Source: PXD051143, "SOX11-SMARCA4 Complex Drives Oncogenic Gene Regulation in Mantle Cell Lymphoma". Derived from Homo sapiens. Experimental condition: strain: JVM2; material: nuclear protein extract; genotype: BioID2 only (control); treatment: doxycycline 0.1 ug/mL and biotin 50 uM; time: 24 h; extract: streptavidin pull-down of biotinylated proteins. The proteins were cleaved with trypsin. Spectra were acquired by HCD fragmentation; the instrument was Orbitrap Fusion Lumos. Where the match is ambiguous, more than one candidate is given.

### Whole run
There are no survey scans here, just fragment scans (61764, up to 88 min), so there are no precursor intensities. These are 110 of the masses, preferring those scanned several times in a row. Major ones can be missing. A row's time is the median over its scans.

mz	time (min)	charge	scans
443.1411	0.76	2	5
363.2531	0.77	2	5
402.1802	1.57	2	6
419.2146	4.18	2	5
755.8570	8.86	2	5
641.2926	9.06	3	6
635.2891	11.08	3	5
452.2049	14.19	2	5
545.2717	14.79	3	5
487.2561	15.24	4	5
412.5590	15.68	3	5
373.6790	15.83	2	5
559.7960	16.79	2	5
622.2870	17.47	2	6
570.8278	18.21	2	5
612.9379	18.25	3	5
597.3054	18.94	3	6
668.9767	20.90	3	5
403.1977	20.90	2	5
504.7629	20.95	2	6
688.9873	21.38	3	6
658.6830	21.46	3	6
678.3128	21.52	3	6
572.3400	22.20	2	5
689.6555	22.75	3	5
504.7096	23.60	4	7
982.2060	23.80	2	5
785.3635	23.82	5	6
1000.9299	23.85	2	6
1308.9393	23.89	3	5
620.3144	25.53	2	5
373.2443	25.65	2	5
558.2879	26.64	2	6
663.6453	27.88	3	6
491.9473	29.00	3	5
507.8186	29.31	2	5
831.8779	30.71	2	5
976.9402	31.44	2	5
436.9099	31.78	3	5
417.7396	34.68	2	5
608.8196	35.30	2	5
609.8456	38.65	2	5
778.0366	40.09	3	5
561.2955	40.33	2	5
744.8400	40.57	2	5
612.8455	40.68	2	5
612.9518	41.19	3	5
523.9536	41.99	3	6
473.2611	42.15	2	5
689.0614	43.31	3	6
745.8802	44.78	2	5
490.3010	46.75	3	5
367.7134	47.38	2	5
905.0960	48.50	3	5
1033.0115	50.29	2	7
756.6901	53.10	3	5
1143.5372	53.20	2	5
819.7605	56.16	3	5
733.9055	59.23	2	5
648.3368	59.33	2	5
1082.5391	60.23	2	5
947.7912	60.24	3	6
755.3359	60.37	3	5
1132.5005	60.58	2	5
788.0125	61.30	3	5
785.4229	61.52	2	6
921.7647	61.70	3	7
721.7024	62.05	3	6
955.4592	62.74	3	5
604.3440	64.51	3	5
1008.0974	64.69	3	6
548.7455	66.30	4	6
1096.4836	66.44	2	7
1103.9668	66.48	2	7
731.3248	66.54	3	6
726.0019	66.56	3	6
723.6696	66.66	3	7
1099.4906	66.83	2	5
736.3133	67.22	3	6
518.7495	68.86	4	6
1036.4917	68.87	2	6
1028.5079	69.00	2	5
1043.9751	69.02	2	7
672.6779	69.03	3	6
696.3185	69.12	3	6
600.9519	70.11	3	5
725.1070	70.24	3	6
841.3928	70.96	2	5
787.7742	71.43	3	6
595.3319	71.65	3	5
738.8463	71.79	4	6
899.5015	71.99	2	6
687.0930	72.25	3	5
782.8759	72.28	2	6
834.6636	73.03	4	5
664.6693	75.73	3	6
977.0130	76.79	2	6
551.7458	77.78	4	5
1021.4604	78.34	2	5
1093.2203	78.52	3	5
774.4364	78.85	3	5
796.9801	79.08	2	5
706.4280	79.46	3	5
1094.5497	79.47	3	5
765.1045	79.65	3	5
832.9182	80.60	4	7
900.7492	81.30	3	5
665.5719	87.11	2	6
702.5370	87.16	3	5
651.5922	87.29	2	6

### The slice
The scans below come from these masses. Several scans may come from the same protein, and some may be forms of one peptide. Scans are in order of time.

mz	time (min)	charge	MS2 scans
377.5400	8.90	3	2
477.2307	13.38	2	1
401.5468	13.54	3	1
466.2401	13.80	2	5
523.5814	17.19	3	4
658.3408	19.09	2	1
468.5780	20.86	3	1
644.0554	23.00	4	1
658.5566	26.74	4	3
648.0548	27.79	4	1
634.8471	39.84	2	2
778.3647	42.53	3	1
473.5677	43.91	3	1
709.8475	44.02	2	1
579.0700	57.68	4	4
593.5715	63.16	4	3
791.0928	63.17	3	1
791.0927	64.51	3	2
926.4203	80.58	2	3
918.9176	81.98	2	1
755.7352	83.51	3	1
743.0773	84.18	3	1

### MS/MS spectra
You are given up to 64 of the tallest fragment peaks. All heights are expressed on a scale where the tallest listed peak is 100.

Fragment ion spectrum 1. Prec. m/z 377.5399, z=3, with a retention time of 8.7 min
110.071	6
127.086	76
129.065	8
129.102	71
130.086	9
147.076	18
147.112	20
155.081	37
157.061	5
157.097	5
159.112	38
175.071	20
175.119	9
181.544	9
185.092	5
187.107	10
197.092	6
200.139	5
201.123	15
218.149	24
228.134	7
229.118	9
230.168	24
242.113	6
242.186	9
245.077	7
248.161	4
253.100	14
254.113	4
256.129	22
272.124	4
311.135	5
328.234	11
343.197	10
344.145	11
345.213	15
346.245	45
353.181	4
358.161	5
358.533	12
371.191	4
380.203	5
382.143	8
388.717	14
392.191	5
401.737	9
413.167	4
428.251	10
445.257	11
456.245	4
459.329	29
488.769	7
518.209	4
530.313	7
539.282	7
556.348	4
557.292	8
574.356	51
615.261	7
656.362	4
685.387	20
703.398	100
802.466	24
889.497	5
Peptide call: GPSSVEDIKAK
Assignment confidence: 0.99
From: Nucleophosmin (NPM1, P06748)
Interpreted peaks:
- y1, 147.112
- y2, 218.149
- y3, 346.245
- y4, 459.329
- y4++, 230.168
- y5, 574.356
- y6, 703.398
- y7, 802.466
- y7++, 401.737
- y8, 889.497
- y8++, 445.257
- y9++, 488.769
- y10+++, 358.533
- b2, 155.081
- b3, 242.113
- y1-H2O, 129.102
- y1-NH3, 130.086
- y2-H2O, 200.139
- y2-NH3, 201.123
- y3-H2O, 328.234
- y5-H2O, 556.348
- y6-H2O, 685.387
- y6-H2O++, 343.197
- b4-H2O, 311.135
- a2, 127.086
- int. SS-CO, 147.076
- int. SS-H2O, 157.061
- int. PS-CO, 157.097
- int. SV-CO, 159.112
- int. SS, 175.071
- int. PS, 185.092
- int. SV, 187.107
- int. VE, 229.118
- int. IK, 242.186
- int. ED, 245.077
- int. PSS-H2O, 254.113
- int. PSS, 272.124
- int. VED, 344.145
- int. EDI, 358.161
- int. PSSV, 371.191
- int. DIKA, 428.251
- int. PSSVED, 615.261

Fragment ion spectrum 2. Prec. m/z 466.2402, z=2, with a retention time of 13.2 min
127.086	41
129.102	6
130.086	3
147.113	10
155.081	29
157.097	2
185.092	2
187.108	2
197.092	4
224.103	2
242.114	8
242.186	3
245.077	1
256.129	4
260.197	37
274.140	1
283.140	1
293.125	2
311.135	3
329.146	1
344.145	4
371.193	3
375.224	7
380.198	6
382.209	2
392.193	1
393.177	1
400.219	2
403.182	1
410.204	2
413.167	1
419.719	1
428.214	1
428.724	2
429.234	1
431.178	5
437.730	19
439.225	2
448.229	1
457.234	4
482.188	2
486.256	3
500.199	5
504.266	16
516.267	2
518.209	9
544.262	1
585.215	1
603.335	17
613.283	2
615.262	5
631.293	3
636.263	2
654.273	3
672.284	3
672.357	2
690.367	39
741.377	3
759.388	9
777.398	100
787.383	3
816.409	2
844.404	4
Relative to scan 1, this peptide measures about 199.13 Da lighter. Shared peaks include that scan's b2, b3 and y1. Shifted by that mass: scan 1's y4 to 260.197 (y2 here), y5 to 375.224 (y3 here), y6 to 504.266 (y4 here), y7 to 603.335 (y5 here), y8 to 690.367 (y6 here).
Peptide call: GPSSVEDIK
Assignment confidence: 0.99
From: Nucleophosmin (NPM1, P06748)
Interpreted peaks:
- y1, 147.113
- y2, 260.197
- y3, 375.224
- y4, 504.266
- y5, 603.335
- y6, 690.367
- y7, 777.398
- y8++, 437.730
- b2, 155.081
- b3, 242.114
- b4, 329.146
- b5, 428.214
- b7, 672.284
- y1-H2O, 129.102
- y1-NH3, 130.086
- y2-H2O, 242.186
- y4-H2O, 486.256
- y6-H2O, 672.357
- y7-H2O, 759.388
- y7-H2O++, 380.198
- y8-H2O++, 428.724
- b3-H2O, 224.103
- b4-H2O, 311.135
- b5-H2O, 410.204
- b7-H2O, 654.273
- a2, 127.086
- a5, 400.219
- parent-H2O++, 457.234
- int. PS-CO, 157.097
- int. PS, 185.092
- int. SV, 187.108
- int. ED, 245.077
- int. SSV-H2O, 256.129
- int. SSV, 274.140
- int. VED, 344.145
- int. PSSV, 371.193
- int. SSVE, 403.182
- int. SVED, 431.178
- int. PSSVED, 615.262

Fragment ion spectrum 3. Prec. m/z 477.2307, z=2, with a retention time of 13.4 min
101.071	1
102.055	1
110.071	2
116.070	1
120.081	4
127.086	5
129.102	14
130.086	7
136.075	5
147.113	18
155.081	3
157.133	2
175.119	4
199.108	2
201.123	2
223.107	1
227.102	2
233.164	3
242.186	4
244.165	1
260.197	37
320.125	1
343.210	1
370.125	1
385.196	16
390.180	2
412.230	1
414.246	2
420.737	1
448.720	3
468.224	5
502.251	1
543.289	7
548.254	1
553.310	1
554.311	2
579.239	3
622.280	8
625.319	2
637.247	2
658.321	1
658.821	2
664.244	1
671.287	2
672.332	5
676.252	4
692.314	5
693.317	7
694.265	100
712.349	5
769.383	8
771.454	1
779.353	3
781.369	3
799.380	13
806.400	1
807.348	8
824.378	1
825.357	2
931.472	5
Compared with scan 2, this peptide measures about 21.98 Da heavier. Recurring here: that scan's b2, y1 and y2. Moved by the same mass, divided by the ion's charge: scan 2's b7 to 694.265, y5 to 625.319, y6 to 712.349, y7 to 799.380, y8++ to 448.720.
Peptide call: GPSSVEDIK with a sodium ion in place of a proton (+21.982 Da) (unlocalised)
Assignment confidence: 0.90
From: Nucleophosmin (NPM1, P06748)
Interpreted peaks:
- y1, 147.113
- y2, 260.197
- y5, 625.319
- y6, 712.349
- y7, 799.380
- y8++, 448.720
- b2, 155.081
- b6, 579.239
- b7, 694.265
- b8, 807.348
- y1-H2O, 129.102
- y1-NH3, 130.086
- y2-H2O, 242.186
- y7-H2O, 781.369
- b7-H2O, 676.252
- a2, 127.086
- a8, 779.353
- parent-H2O++, 468.224
- int. PSSVE[Cation:Na]D, 637.247

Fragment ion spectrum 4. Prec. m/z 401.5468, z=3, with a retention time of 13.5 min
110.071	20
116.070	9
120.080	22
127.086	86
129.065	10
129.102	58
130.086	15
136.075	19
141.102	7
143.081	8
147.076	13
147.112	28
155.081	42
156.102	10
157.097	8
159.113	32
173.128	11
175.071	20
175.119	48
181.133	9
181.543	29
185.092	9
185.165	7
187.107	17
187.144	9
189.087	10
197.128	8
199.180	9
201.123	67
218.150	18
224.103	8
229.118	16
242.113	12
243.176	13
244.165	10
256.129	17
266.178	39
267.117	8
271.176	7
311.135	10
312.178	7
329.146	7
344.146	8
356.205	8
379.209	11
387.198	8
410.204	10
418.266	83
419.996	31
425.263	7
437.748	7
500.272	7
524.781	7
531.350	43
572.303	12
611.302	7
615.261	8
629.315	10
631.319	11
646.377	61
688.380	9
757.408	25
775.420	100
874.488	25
Against scan 1, the neutral mass is about 72.02 Da heavier. Shared peaks include that scan's b2, b3, y1 and y2. Shifted by that mass, divided by the ion's charge: that scan's y3 to 418.266, y4 to 531.350, y4++ to 266.178, y5 to 646.377, y6 to 775.420.
Peptide call: GPSSVEDIK[Lactyl]AK
Assignment confidence: 0.75
From: Nucleophosmin (NPM1, P06748), if the peptide is right
Interpreted peaks:
- y1, 147.112
- y2, 218.150
- y3, 418.266
- y4, 531.350
- y4++, 266.178
- y5, 646.377
- y6, 775.420
- y7, 874.488
- y7++, 437.748
- y9++, 524.781
- b2, 155.081
- b3, 242.113
- b4, 329.146
- y1-H2O, 129.102
- y1-NH3, 130.086
- y2-NH3, 201.123
- y6-H2O, 757.408
- y6-H2O++, 379.209
- b3-H2O, 224.103
- b4-H2O, 311.135
- b5-H2O, 410.204
- a2, 127.086
- int. SS-CO, 147.076
- int. PS-CO, 157.097
- int. SV-CO, 159.113
- int. SS, 175.071
- int. PS, 185.092
- int. SV, 187.107
- int. VE, 229.118
- int. VED, 344.146
- int. DIK[Lactyl]A, 500.272
- int. PSSVED, 615.261

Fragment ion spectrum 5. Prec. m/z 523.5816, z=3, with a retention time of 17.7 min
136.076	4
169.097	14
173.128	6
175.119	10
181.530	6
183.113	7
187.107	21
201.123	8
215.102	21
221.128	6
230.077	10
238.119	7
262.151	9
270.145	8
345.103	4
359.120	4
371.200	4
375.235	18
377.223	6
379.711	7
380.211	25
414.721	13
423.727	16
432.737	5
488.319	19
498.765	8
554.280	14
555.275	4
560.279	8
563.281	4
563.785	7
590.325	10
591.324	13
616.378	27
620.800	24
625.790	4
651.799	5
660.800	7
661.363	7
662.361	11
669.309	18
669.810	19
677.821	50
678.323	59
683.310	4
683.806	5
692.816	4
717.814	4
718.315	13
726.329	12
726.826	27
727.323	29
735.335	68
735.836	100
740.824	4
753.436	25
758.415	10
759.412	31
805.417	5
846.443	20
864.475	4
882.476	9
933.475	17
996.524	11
Peptide call: VDNDENEHQLSLR
Assignment confidence: 0.99
From: Nucleophosmin (NPM1, P06748)
Interpreted peaks:
- y1, 175.119
- y3, 375.235
- y4, 488.319
- y5, 616.378
- y6, 753.436
- y6++, 377.223
- y7, 882.476
- y8, 996.524
- y8++, 498.765
- y9++, 563.281
- y10++, 620.800
- y11++, 677.821
- y12++, 735.335
- b2, 215.102
- y7-H2O, 864.475
- y7-H2O++, 432.737
- y9-H2O++, 554.280
- y11-NH3++, 669.309
- y12-H2O++, 726.329
- y12-NH3++, 726.826
- a2, 187.107
- int. LS-CO, 173.128
- int. LS-H2O, 183.113
- int. LS, 201.123
- int. DN, 230.077
- int. DND, 345.103
- int. NDE, 359.120
- y11-NH3++ M+1, 669.810
- y11++ M+1, 678.323
- y12-NH3++ M+1, 727.323
- y12++ M+1, 735.836

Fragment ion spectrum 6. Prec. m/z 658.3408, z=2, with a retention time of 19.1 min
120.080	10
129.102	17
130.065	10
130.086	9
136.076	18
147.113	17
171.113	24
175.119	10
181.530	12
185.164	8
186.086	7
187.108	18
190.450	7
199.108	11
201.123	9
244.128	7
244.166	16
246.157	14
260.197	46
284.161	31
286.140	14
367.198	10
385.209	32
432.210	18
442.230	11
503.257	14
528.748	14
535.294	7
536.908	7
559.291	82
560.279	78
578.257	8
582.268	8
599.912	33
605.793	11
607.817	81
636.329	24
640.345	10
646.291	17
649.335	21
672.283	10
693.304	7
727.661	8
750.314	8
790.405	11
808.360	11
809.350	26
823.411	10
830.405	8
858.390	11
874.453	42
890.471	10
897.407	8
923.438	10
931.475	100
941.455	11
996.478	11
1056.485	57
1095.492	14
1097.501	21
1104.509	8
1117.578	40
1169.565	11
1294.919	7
Compared with scan 2, the neutral mass is about 384.20 Da heavier. Recurring here: that scan's y1 and y2. Shifted by that mass: scan 2's b7 to 1056.485 (b10 here).
Peptide call: TPK[Carboxymethyl]GPSSVEDIK
Assignment confidence: 0.75
From: Nucleophosmin (NPM1, P06748), if the peptide is right
Interpreted peaks:
- y1, 147.113
- y2, 260.197
- y8, 874.453
- y9, 931.475
- y10, 1117.578
- y10++, 559.291
- y11++, 607.817
- b2, 199.108
- b3, 385.209
- b4, 442.230
- b9, 941.455
- b10, 1056.485
- b10++, 528.748
- b11, 1169.565
- y1-H2O, 129.102
- y1-NH3, 130.086
- b3-H2O, 367.198
- a2, 171.113
- parent-H2O++, 649.335
- int. SV, 187.108
- int. K[Carboxymethyl]G, 244.128
- int. PK[Carboxymethyl], 284.161

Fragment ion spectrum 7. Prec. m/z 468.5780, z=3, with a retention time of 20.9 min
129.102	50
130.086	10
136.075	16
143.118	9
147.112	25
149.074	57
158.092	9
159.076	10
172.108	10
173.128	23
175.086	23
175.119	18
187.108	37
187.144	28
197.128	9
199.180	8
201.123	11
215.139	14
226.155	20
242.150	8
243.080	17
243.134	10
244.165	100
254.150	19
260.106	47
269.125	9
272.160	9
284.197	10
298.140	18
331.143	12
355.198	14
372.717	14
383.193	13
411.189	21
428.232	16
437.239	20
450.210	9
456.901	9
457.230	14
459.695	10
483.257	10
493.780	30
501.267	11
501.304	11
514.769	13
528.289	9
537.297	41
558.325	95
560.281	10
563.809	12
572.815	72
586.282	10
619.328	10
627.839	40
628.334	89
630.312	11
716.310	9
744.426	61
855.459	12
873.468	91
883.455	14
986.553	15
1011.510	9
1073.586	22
Peptide call: MQASIEK[Carboxymethyl]GGSLPK
Assignment confidence: 0.75
From: Nucleophosmin (NPM1, P06748), if the peptide is right
Interpreted peaks:
- y1, 147.112
- y2, 244.165
- y5, 501.304
- y6, 558.325
- y7, 744.426
- y7++, 372.717
- y8, 873.468
- y8++, 437.239
- y9, 986.553
- y9++, 493.780
- y10, 1073.586
- y10++, 537.297
- y11++, 572.815
- b2, 260.106
- b3, 331.143
- y1-H2O, 129.102
- y1-NH3, 130.086
- y2-H2O, 226.155
- y5-H2O++, 242.150
- y8-H2O, 855.459
- y8-H2O++, 428.232
- y10-H2O++, 528.289
- y11-H2O++, 563.809
- y12-H2O++, 627.839
- y12-NH3++, 628.334
- b2-NH3, 243.080
- int. AS, 159.076
- int. SI-CO, 173.128
- int. SI, 201.123
- int. IE-CO, 215.139
- int. IE, 243.134
- int. ASI-H2O, 254.150
- int. ASI, 272.160
- int. GSLP, 355.198

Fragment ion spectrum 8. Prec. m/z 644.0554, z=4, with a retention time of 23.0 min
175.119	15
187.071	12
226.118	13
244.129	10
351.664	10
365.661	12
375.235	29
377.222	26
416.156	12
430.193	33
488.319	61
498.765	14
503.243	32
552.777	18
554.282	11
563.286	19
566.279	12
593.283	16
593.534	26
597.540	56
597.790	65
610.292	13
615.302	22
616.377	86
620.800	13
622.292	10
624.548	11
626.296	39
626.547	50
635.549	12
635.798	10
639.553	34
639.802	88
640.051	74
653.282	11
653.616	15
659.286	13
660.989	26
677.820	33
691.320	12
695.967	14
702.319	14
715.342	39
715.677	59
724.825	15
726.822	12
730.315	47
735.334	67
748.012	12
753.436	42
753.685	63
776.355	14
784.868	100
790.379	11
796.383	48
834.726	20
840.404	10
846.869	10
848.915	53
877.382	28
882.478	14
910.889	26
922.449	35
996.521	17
Against scan 5, the neutral mass is about 1004.47 Da heavier. Recurring here: that scan's y6++, y7, y8, y8++, y9++, y10++, y11++ and y12++.
Peptide call: ADKDYHFKVDNDENEHQLSLR
Assignment confidence: 0.99
From: Nucleophosmin (NPM1, P06748)
Interpreted peaks:
- y1, 175.119
- y3, 375.235
- y4, 488.319
- y5, 616.377
- y6, 753.436
- y6++, 377.222
- y7, 882.478
- y8, 996.521
- y8++, 498.765
- y9++, 563.286
- y10++, 620.800
- y11++, 677.820
- y12++, 735.334
- y13++, 784.868
- y14++, 848.915
- y14+++, 566.279
- y15++, 922.449
- y15+++, 615.302
- y16+++, 660.989
- y17+++, 715.342
- y18+++, 753.685
- y19+++, 796.383
- y19++++, 597.540
- y20+++, 834.726
- y20++++, 626.296
- b2, 187.071
- b4, 430.193
- b6, 730.315
- b6++, 365.661
- b7, 877.382
- b8++, 503.243
- b9++, 552.777
- b10++, 610.292
- b12++, 724.825
- b15++, 910.889
- b16+++, 653.282
- b17+++, 695.967
- y9-H2O++, 554.282
- y12-NH3++, 726.822
- y13-NH3++, 776.355
- y14-NH3++, 840.404
- a6, 702.319
- parent-H2O++++, 639.553
- parent-NH3++++, 639.802
- int. DK, 244.129
- int. DYH, 416.156
- y19++++ M+1, 597.790
- y20++++ M+1, 626.547
- parent-NH3++++ M+1, 640.051
- b16+++ M+1, 653.616
- y17+++ M+1, 715.677

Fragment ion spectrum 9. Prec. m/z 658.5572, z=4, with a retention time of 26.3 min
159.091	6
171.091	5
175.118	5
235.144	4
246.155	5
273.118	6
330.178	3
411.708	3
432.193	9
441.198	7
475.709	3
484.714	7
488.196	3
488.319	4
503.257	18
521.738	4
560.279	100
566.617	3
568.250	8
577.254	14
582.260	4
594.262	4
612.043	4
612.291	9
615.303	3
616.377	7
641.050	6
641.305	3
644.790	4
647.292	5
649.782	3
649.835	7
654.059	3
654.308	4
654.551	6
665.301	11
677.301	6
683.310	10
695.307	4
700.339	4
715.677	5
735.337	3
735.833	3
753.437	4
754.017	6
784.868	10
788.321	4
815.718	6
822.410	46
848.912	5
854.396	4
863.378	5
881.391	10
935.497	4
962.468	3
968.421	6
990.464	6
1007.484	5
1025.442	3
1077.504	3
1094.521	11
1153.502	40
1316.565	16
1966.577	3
Peptide call: ADK[Carboxymethyl]DYHFKVDNDENEHQLSLR
Assignment confidence: 0.35
From: Nucleophosmin (NPM1, P06748), if the peptide is right
Interpreted peaks:
- y1, 175.118
- y4, 488.319
- y5, 616.377
- y6, 753.437
- y12++, 735.337
- y13++, 784.868
- y14++, 848.912
- y15+++, 615.303
- y19+++, 815.718
- y19++++, 612.043
- b4, 488.196
- b6, 788.321
- y10-NH3++, 612.291
- parent-H2O++++, 654.059
- parent-NH3++++, 654.308
- y12++ M+1, 735.833

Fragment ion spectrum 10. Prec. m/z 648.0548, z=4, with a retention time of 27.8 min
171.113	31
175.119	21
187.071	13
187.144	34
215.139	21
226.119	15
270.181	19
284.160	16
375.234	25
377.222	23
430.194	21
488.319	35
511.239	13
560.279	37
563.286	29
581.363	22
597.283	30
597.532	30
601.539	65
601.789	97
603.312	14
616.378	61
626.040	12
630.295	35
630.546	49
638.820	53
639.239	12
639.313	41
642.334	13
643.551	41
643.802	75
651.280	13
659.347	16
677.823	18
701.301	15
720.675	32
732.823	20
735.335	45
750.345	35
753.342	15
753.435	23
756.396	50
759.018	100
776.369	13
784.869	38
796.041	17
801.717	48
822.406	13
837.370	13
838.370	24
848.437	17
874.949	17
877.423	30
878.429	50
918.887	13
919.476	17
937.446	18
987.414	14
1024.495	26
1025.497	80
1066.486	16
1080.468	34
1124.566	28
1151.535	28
Against scan 8, this peptide measures about 16.00 Da heavier. The peaks in common include scan 8's y4, y5, y6, y6++, y9++, y11++, y12++ and y13++. Moved by the same mass, divided by the ion's charge: scan 8's b8++ to 511.239, b12++ to 732.823, b15++ to 918.887, b17+++ to 701.301, y17+++ to 720.675.
Peptide call: ADKDYH[Oxidation]FKVDNDENEHQLSLR
Assignment confidence: 0.70
From: Nucleophosmin (NPM1, P06748), if the peptide is right
Interpreted peaks:
- y1, 175.119
- y3, 375.234
- y4, 488.319
- y5, 616.378
- y6, 753.435
- y6++, 377.222
- y9++, 563.286
- y11++, 677.823
- y12++, 735.335
- y13++, 784.869
- y17+++, 720.675
- y18+++, 759.018
- y19+++, 801.717
- y19++++, 601.539
- y20++++, 630.295
- b2, 187.071
- b4, 430.194
- b8++, 511.239
- b12++, 732.823
- b15++, 918.887
- b16++, 987.414
- b17+++, 701.301
- parent-H2O++++, 643.551
- parent-NH3++++, 643.802
- y19++++ M+1, 601.789
- y20++++ M+1, 630.546

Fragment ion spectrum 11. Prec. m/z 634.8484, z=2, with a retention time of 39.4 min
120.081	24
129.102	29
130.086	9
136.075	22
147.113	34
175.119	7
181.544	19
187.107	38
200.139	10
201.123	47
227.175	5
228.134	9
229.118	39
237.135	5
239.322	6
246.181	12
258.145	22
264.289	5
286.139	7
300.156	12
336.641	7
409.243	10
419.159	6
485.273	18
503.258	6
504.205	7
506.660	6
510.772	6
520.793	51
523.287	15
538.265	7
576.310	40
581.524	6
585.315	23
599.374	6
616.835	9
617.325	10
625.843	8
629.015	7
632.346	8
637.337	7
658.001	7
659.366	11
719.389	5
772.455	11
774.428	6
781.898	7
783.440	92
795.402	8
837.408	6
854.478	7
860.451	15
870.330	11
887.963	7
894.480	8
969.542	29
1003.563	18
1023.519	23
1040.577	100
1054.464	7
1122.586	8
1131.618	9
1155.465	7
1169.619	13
Peptide call: VEAK[Carboxymethyl]FINYVK
Assignment confidence: 0.75
From: Nucleophosmin (NPM1, P06748), if the peptide is right
Interpreted peaks:
- y1, 147.113
- y2, 246.181
- y3, 409.243
- y4, 523.287
- y6, 783.440
- y7, 969.542
- y7++, 485.273
- y8, 1040.577
- y8++, 520.793
- y9, 1169.619
- y9++, 585.315
- b2, 229.118
- b3, 300.156
- b7, 860.451
- b8, 1023.519
- b9, 1122.586
- y1-H2O, 129.102
- y1-NH3, 130.086
- y9-H2O++, 576.310
- b8-H2O++, 503.258
- a2, 201.123
- parent-H2O++, 625.843
- int. IN-CO, 200.139
- int. IN, 228.134
- int. AK[Carboxymethyl], 258.145
- int. FINY, 538.265
- immonium F, 120.081
- immonium Y, 136.075

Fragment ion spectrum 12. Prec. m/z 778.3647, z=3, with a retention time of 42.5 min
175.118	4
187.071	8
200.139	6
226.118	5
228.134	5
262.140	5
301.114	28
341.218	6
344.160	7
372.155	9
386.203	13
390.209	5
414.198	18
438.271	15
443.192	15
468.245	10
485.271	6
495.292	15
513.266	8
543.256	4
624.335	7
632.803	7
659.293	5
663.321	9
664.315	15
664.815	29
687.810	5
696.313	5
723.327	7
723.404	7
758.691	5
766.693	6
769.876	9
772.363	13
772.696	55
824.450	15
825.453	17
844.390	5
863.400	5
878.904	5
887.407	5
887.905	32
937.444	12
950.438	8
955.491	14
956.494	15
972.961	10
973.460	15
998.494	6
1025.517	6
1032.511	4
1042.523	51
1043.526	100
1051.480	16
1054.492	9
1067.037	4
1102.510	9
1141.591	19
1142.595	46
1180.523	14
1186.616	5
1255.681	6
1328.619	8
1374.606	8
Peptide call: QPYAVSELAGHQ[Deamidated]TSAESWGTGR
Assignment confidence: 0.99
From: Large ribosomal subunit protein uL4 (RPL4, P36578)
Interpreted peaks:
- y1, 175.118
- y4, 390.209
- y6, 663.321
- y8, 863.400
- y9, 950.438
- y10, 1051.480
- y11, 1180.523
- y12++, 659.293
- y13, 1374.606
- y13++, 687.810
- y14++, 723.327
- y16++, 844.390
- y17++, 887.905
- y18++, 937.444
- y19++, 972.961
- y20++, 1054.492
- b2, 226.118
- y17-H2O++, 878.904
- b3-NH3, 372.155
- b4-NH3, 443.192
- b10-H2O, 998.494
- b12-H2O++, 632.803
- parent-H2O+++, 772.363
- parent-NH3+++, 772.696
- y19++ M+1, 973.460

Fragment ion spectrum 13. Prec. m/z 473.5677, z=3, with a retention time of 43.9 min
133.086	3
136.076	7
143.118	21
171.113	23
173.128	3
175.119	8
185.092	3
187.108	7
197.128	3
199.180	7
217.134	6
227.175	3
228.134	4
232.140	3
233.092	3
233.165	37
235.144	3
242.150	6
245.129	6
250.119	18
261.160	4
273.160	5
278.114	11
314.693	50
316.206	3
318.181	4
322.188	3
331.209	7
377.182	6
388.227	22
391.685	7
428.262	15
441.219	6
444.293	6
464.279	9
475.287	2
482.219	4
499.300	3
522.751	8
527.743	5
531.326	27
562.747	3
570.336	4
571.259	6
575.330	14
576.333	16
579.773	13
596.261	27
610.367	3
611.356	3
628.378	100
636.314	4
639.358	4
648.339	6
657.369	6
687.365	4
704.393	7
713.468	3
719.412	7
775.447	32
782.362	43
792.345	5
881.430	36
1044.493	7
Peptide call: FINYVK[Carboxymethyl]NC[Carbamidomethyl]FR
Assignment confidence: 0.75
From: Nucleophosmin (NPM1, P06748), if the peptide is right
Interpreted peaks:
- y1, 175.119
- y2, 322.188
- y3, 482.219
- y4, 596.261
- y5, 782.362
- y5++, 391.685
- y6, 881.430
- y6++, 441.219
- y7, 1044.493
- y7++, 522.751
- y8++, 579.773
- y9++, 636.314
- b2, 261.160
- y8-NH3++, 571.259
- a2, 233.165
- int. NYV, 377.182
- immonium Y, 136.076

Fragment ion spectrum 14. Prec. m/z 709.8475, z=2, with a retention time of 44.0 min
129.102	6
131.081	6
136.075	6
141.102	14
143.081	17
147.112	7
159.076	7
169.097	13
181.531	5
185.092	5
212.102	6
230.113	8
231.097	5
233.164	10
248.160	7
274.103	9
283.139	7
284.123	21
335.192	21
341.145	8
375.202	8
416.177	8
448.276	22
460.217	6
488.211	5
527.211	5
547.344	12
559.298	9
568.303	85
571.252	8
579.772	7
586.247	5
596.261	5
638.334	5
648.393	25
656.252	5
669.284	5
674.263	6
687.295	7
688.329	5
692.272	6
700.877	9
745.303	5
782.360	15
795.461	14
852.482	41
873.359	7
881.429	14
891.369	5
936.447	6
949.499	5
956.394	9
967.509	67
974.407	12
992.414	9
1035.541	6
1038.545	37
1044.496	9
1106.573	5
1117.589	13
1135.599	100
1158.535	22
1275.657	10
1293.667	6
Peptide call: FINYVK[Carboxymethyl]NC[Carbamidomethyl]FR
Assignment confidence: 0.40
From: Nucleophosmin (NPM1, P06748), if the peptide is right
Interpreted peaks:
- y4, 596.261
- y5, 782.360
- y6, 881.429
- y7, 1044.496
- y8, 1158.535
- y8++, 579.772
- b3, 375.202
- y8-NH3++, 571.252
- a2, 233.164
- immonium Y, 136.075

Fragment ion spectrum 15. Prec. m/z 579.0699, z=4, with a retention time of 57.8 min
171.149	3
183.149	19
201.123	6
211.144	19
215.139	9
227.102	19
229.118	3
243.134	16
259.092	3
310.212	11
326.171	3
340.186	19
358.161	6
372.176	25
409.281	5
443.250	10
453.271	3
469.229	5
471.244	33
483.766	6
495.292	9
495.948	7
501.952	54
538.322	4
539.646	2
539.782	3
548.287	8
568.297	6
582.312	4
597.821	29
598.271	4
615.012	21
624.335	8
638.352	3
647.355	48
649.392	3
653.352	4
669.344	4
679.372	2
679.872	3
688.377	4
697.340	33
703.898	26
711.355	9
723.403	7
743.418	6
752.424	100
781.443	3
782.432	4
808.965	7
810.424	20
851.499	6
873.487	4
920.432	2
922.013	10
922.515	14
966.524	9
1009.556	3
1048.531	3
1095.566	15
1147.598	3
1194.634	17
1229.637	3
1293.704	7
Peptide call: IEEVPELPLVVEDKVEGYKK
Assignment confidence: 0.99
From: Large ribosomal subunit protein uL4 (RPL4, P36578)
Interpreted peaks:
- y4, 495.292
- y5, 624.335
- y6, 723.403
- y7, 851.499
- y8, 966.524
- y8++, 483.766
- y9, 1095.566
- y9++, 548.287
- y10, 1194.634
- y10++, 597.821
- y11, 1293.704
- y11++, 647.355
- y12++, 703.898
- y13++, 752.424
- y13+++, 501.952
- y14++, 808.965
- y14+++, 539.646
- y15++, 873.487
- y16++, 922.013
- y16+++, 615.012
- b2, 243.134
- b3, 372.176
- b4, 471.244
- b5, 568.297
- b6, 697.340
- b7, 810.424
- y11-H2O++, 638.352
- y13-H2O++, 743.418
- a2, 215.139
- a4, 443.250
- a6, 669.344
- a7, 782.432
- int. LP-CO, 183.149
- int. EV-CO, 201.123
- int. LP, 211.144
- int. PE, 227.102
- int. EV, 229.118
- int. EE, 259.092
- int. PLV, 310.212
- int. EVP, 326.171
- int. PEL, 340.186
- int. EEV, 358.161
- int. PLVV, 409.281
- int. ELPL, 453.271
- int. PLVVE, 538.322
- int. PELPLV, 649.392
- int. PLVVED, 653.352
- y16++ M+1, 922.515

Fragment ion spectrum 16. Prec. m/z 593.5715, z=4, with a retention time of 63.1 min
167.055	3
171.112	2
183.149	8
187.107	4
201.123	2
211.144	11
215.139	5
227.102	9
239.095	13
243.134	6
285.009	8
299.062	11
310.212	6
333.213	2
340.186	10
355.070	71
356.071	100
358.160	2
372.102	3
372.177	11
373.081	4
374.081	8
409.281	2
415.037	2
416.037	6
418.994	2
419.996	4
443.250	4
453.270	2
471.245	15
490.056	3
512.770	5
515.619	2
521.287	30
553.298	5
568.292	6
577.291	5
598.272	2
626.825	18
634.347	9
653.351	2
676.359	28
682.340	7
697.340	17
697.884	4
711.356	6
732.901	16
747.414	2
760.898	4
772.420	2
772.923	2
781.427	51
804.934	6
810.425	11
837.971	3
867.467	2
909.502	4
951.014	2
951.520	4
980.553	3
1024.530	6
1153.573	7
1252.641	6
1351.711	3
Relative to scan 15, this peptide measures about 58.01 Da heavier. Shared peaks include that scan's b2, b3, b4, b5, b6 and b7. Shifted by that mass, divided by the ion's charge: that scan's y4 to 553.298, y5 to 682.340, y7 to 909.502, y8 to 1024.530, y8++ to 512.770.
Peptide call: IEEVPELPLVVEDKVEGYK[Carboxymethyl]K
Assignment confidence: 0.65
Other contenders: IEEVPELPLVVEDKVEGYKK[Carboxymethyl] 0.10
Too few site-determining ions to place the modification firmly.
From: Large ribosomal subunit protein uL4 (RPL4, P36578), if the peptide is right
Interpreted peaks (top candidate):
- y2, 333.213
- y4, 553.298
- y5, 682.340
- y7, 909.502
- y8, 1024.530
- y8++, 512.770
- y9, 1153.573
- y9++, 577.291
- y10, 1252.641
- y10++, 626.825
- y11, 1351.711
- y11++, 676.359
- y12++, 732.901
- y13++, 781.427
- y13+++, 521.287
- y14++, 837.971
- y16++, 951.014
- y16+++, 634.347
- b2, 243.134
- b3, 372.177
- b4, 471.245
- b5, 568.292
- b6, 697.340
- b7, 810.425
- y13-H2O++, 772.420
- a2, 215.139
- a4, 443.250
- int. LP-CO, 183.149
- int. LP, 211.144
- int. PE, 227.102
- int. PLV, 310.212
- int. PEL, 340.186
- int. EEV, 358.160
- int. PLVV, 409.281
- int. ELPL, 453.270
- int. PLVVED, 653.351
- y13-H2O++ M+1, 772.923
- y16++ M+1, 951.520

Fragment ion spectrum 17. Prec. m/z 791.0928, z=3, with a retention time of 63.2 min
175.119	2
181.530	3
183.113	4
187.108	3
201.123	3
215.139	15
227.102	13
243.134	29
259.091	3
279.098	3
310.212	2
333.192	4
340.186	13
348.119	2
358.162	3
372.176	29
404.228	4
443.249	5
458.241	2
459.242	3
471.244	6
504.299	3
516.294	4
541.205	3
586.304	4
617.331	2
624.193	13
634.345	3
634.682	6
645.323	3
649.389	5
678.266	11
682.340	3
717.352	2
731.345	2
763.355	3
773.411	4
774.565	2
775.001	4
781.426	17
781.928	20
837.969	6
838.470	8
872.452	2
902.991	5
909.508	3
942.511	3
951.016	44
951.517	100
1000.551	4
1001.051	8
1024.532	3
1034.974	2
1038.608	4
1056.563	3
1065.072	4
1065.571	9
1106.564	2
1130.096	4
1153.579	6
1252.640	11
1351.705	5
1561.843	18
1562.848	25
Peptide call: IEEVPELPLVVEDKVEGYK[Carboxymethyl]K
Assignment confidence: 0.50
Other contenders: IEEVPELPLVVEDKVEGYKK[Carboxymethyl] 0.20
Too few site-determining ions to place the modification firmly.
From: Large ribosomal subunit protein uL4 (RPL4, P36578), if the peptide is right
Interpreted peaks (top candidate):
- y5, 682.340
- y7, 909.508
- y8, 1024.532
- y9, 1153.579
- y10, 1252.640
- y11, 1351.705
- y13, 1561.843
- y13++, 781.426
- y14++, 837.969
- y16++, 951.016
- y17++, 1000.551
- y18++, 1065.072
- b2, 243.134
- b3, 372.176
- b4, 471.244
- y16-NH3++, 942.511
- y18-NH3++, 1056.563
- a2, 215.139
- a4, 443.249
- int. PLV, 310.212
- int. PEL, 340.186
- int. EEV, 358.162
- int. PELPLV, 649.389
- y13++ M+1, 781.928
- y14++ M+1, 838.470
- y16++ M+1, 951.517
- y17++ M+1, 1001.051
- y13 M+1, 1562.848

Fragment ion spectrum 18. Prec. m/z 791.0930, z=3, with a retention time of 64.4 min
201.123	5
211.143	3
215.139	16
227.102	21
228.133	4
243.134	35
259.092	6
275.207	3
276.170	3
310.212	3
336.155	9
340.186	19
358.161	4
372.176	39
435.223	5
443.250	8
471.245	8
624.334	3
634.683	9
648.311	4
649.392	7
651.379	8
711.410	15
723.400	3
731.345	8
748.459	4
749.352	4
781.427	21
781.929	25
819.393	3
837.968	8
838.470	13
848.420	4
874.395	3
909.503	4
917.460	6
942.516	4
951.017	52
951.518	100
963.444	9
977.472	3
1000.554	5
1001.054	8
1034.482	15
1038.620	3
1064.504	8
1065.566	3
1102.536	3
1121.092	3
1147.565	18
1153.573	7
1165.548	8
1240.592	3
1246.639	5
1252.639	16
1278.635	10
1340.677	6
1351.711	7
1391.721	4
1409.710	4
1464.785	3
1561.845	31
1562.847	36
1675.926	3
Relative to scan 15, this peptide measures about 58.01 Da heavier. Recurring here: that scan's b2, b3, b4, y5 and y6. Shifted by that mass, divided by the ion's charge: scan 15's y7 to 909.503, y9 to 1153.573, y10 to 1252.639, y11 to 1351.711, y13++ to 781.427.
Peptide call: IEEVPELPLVVEDK[Carboxymethyl]VEGYKK
Assignment confidence: 0.75
From: Large ribosomal subunit protein uL4 (RPL4, P36578), if the peptide is right
Interpreted peaks:
- y2, 275.207
- y5, 624.334
- y6, 723.400
- y7, 909.503
- y9, 1153.573
- y10, 1252.639
- y11, 1351.711
- y12, 1464.785
- y13, 1561.845
- y13++, 781.427
- y14++, 837.968
- y16++, 951.017
- y17++, 1000.554
- b2, 243.134
- b3, 372.176
- b4, 471.245
- a2, 215.139
- a4, 443.250
- int. PLV, 310.212
- int. PEL, 340.186
- int. EEV, 358.161
- int. PELPLV, 649.392
- y13++ M+1, 781.929
- y14++ M+1, 838.470
- y16++ M+1, 951.518
- y17++ M+1, 1001.054
- y13 M+1, 1562.847

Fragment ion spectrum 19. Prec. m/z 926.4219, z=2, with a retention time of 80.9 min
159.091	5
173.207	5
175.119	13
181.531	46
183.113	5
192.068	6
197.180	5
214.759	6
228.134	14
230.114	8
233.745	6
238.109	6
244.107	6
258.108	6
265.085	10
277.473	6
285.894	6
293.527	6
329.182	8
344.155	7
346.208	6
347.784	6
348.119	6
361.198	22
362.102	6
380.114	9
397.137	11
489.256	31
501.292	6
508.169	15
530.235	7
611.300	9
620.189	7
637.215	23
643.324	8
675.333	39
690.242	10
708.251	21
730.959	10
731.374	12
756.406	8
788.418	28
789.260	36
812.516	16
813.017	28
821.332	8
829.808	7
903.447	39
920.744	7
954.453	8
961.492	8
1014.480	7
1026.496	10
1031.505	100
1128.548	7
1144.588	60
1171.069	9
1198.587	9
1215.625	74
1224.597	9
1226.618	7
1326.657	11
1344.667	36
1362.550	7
Peptide call: M[Dioxidation]TDQEAIQDLWQWR
Assignment confidence: 0.85
From: Nucleophosmin (NPM1, P06748)
Interpreted peaks:
- y1, 175.119
- y2, 361.198
- y3, 489.256
- y4, 675.333
- y5, 788.418
- y6, 903.447
- y7, 1031.505
- y8, 1144.588
- y9, 1215.625
- y10, 1344.667
- b2, 265.085
- b3, 380.114
- b4, 508.169
- b5, 637.215
- b6, 708.251
- b7, 821.332
- y7-NH3, 1014.480
- y10-H2O, 1326.657
- b3-H2O, 362.102
- b5-NH3, 620.189
- b6-H2O, 690.242
- int. QE-CO, 230.114
- int. QE, 258.108
- immonium W, 159.091

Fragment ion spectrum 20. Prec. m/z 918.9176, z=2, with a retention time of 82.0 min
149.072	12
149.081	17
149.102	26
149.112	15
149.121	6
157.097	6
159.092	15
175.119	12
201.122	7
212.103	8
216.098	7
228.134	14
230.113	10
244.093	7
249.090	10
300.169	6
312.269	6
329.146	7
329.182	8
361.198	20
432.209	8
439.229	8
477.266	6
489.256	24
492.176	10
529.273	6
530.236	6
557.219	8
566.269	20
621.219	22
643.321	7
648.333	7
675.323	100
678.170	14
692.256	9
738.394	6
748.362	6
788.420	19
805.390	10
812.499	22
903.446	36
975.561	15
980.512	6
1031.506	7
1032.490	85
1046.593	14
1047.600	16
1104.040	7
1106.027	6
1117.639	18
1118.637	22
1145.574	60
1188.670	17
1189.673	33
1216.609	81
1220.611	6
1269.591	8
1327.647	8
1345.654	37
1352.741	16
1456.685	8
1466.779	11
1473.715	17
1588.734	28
Against scan 19, the neutral mass is about 15.01 Da lighter. Shared peaks include scan 19's y1, y2, y3, y5 and y6.
Peptide call: M[Oxidation]TDQEAIQ[Deamidated]DLWQWR
Assignment confidence: 0.99
From: Nucleophosmin (NPM1, P06748)
Interpreted peaks:
- y1, 175.119
- y2, 361.198
- y3, 489.256
- y5, 788.420
- y6, 903.446
- y7, 1032.490
- y8, 1145.574
- y9, 1216.609
- y10, 1345.654
- y11, 1473.715
- y12, 1588.734
- b2, 249.090
- b4, 492.176
- b5, 621.219
- b6, 692.256
- y10-H2O, 1327.647
- y11-NH3, 1456.685
- b5-CH4SO, 557.219
- int. DQ-CO, 216.098
- int. DQ, 244.093
- int. LW, 300.169
- int. QEA, 329.146
- immonium W, 159.092

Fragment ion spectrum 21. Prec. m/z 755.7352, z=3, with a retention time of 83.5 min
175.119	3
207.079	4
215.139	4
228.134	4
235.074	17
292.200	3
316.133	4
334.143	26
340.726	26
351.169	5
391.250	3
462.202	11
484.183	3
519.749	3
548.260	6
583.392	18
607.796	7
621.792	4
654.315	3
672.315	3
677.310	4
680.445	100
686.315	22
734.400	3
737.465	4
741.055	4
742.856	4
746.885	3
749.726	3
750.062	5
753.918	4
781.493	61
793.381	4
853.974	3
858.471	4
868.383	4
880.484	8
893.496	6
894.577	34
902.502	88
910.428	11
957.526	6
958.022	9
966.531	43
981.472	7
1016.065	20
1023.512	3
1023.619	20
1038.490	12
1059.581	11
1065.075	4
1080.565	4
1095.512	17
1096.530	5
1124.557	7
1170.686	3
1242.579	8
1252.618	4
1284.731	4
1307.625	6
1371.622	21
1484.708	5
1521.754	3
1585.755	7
Peptide call: unidentified

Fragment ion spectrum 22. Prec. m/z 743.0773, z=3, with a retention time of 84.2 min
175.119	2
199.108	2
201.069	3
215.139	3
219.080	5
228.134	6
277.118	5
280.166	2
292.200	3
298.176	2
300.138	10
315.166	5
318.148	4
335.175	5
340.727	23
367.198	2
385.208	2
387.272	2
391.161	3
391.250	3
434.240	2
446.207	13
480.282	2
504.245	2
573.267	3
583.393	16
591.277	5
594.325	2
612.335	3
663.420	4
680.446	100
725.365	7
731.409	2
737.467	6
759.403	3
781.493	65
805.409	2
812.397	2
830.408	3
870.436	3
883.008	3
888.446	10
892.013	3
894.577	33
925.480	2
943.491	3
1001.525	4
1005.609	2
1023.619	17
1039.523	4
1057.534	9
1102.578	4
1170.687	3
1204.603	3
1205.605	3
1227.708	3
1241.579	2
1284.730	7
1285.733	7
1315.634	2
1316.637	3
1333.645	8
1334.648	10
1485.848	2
Peptide call: MSVQPTVSLGGFEITPPVVLR
Assignment confidence: 0.99
From: Nucleophosmin (NPM1, P06748)
Interpreted peaks:
- y1, 175.119
- y3, 387.272
- y5, 583.393
- y5++, 292.200
- y6, 680.446
- y6++, 340.727
- y7, 781.493
- y7++, 391.250
- y8, 894.577
- y9, 1023.619
- y10, 1170.687
- y11, 1227.708
- y12, 1284.730
- b2, 219.080
- b3, 318.148
- b4, 446.207
- b8, 830.408
- b9, 943.491
- b11, 1057.534
- b12, 1204.603
- b13, 1333.645
- y6-NH3, 663.420
- y9-H2O, 1005.609
- b2-H2O, 201.069
- b3-H2O, 300.138
- b7-H2O, 725.365
- b8-H2O, 812.397
- b9-H2O, 925.480
- b11-H2O, 1039.523
- b13-H2O, 1315.634
- int. PT, 199.108
- int. IT, 215.139
- int. VQ, 228.134
- int. FE, 277.118
- int. PTV-H2O, 280.166
- int. PTV, 298.176
- int. SVQ, 315.166
- int. PTVS, 385.208
- int. GGFE, 391.161
- b12 M+1, 1205.605
- y12 M+1, 1285.733
- b13-H2O M+1, 1316.637
- b13 M+1, 1334.648

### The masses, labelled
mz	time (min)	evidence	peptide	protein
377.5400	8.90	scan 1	GPSSVEDIKAK	NPM1
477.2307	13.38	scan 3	GPSSVEDIK, carrying a sodium ion in place of a proton (+21.982 Da) at an undetermined site	NPM1
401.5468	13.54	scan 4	GPSSVEDIK[Lactyl]AK (uncertain)	NPM1, if the peptide is right
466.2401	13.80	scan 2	GPSSVEDIK	NPM1
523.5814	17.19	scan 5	VDNDENEHQLSLR	NPM1
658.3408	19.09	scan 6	TPK[Carboxymethyl]GPSSVEDIK (uncertain)	NPM1, if the peptide is right
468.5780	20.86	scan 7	MQASIEK[Carboxymethyl]GGSLPK (uncertain)	NPM1, if the peptide is right
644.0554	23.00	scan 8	ADKDYHFKVDNDENEHQLSLR	NPM1
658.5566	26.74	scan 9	ADK[Carboxymethyl]DYHFKVDNDENEHQLSLR (only a guess)	NPM1, if the peptide is right
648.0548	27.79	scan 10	ADKDYH[Oxidation]FKVDNDENEHQLSLR (uncertain)	NPM1, if the peptide is right
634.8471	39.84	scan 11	VEAK[Carboxymethyl]FINYVK (uncertain)	NPM1, if the peptide is right
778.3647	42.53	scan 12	QPYAVSELAGHQ[Deamidated]TSAESWGTGR	RPL4
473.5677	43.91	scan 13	FINYVK[Carboxymethyl]NC[Carbamidomethyl]FR (uncertain)	NPM1, if the peptide is right
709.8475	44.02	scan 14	FINYVK[Carboxymethyl]NC[Carbamidomethyl]FR (only a guess)	NPM1, if the peptide is right
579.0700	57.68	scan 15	IEEVPELPLVVEDKVEGYKK	RPL4
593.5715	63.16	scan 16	IEEVPELPLVVEDKVEGYK[Carboxymethyl]K (uncertain)	RPL4, if the peptide is right
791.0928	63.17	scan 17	IEEVPELPLVVEDKVEGYK[Carboxymethyl]K (only a guess)	RPL4, if the peptide is right
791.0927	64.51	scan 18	IEEVPELPLVVEDK[Carboxymethyl]VEGYKK (uncertain)	RPL4, if the peptide is right
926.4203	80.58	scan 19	M[Dioxidation]TDQEAIQDLWQWR	NPM1
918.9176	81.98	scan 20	M[Oxidation]TDQEAIQ[Deamidated]DLWQWR	NPM1
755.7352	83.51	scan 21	no label	-
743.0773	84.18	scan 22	MSVQPTVSLGGFEITPPVVLR	NPM1

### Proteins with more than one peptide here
- Scans 1, 2, 3, 5, 8, 19, 20 and 22: 6 peptides of Nucleophosmin (NPM1, P06748). These scans cover residues 25-45, 81-101, 240-250 and 278-291 of its 294 residues. Scans 4, 6, 7, 9, 10, 11, 13 and 14 may belong here too.
- Scans 12 and 15: 2 peptides of Large ribosomal subunit protein uL4 (RPL4, P36578). These scans cover residues 50-71 and 144-163 of its 427 residues. Scans 16, 17 and 18 may belong here too.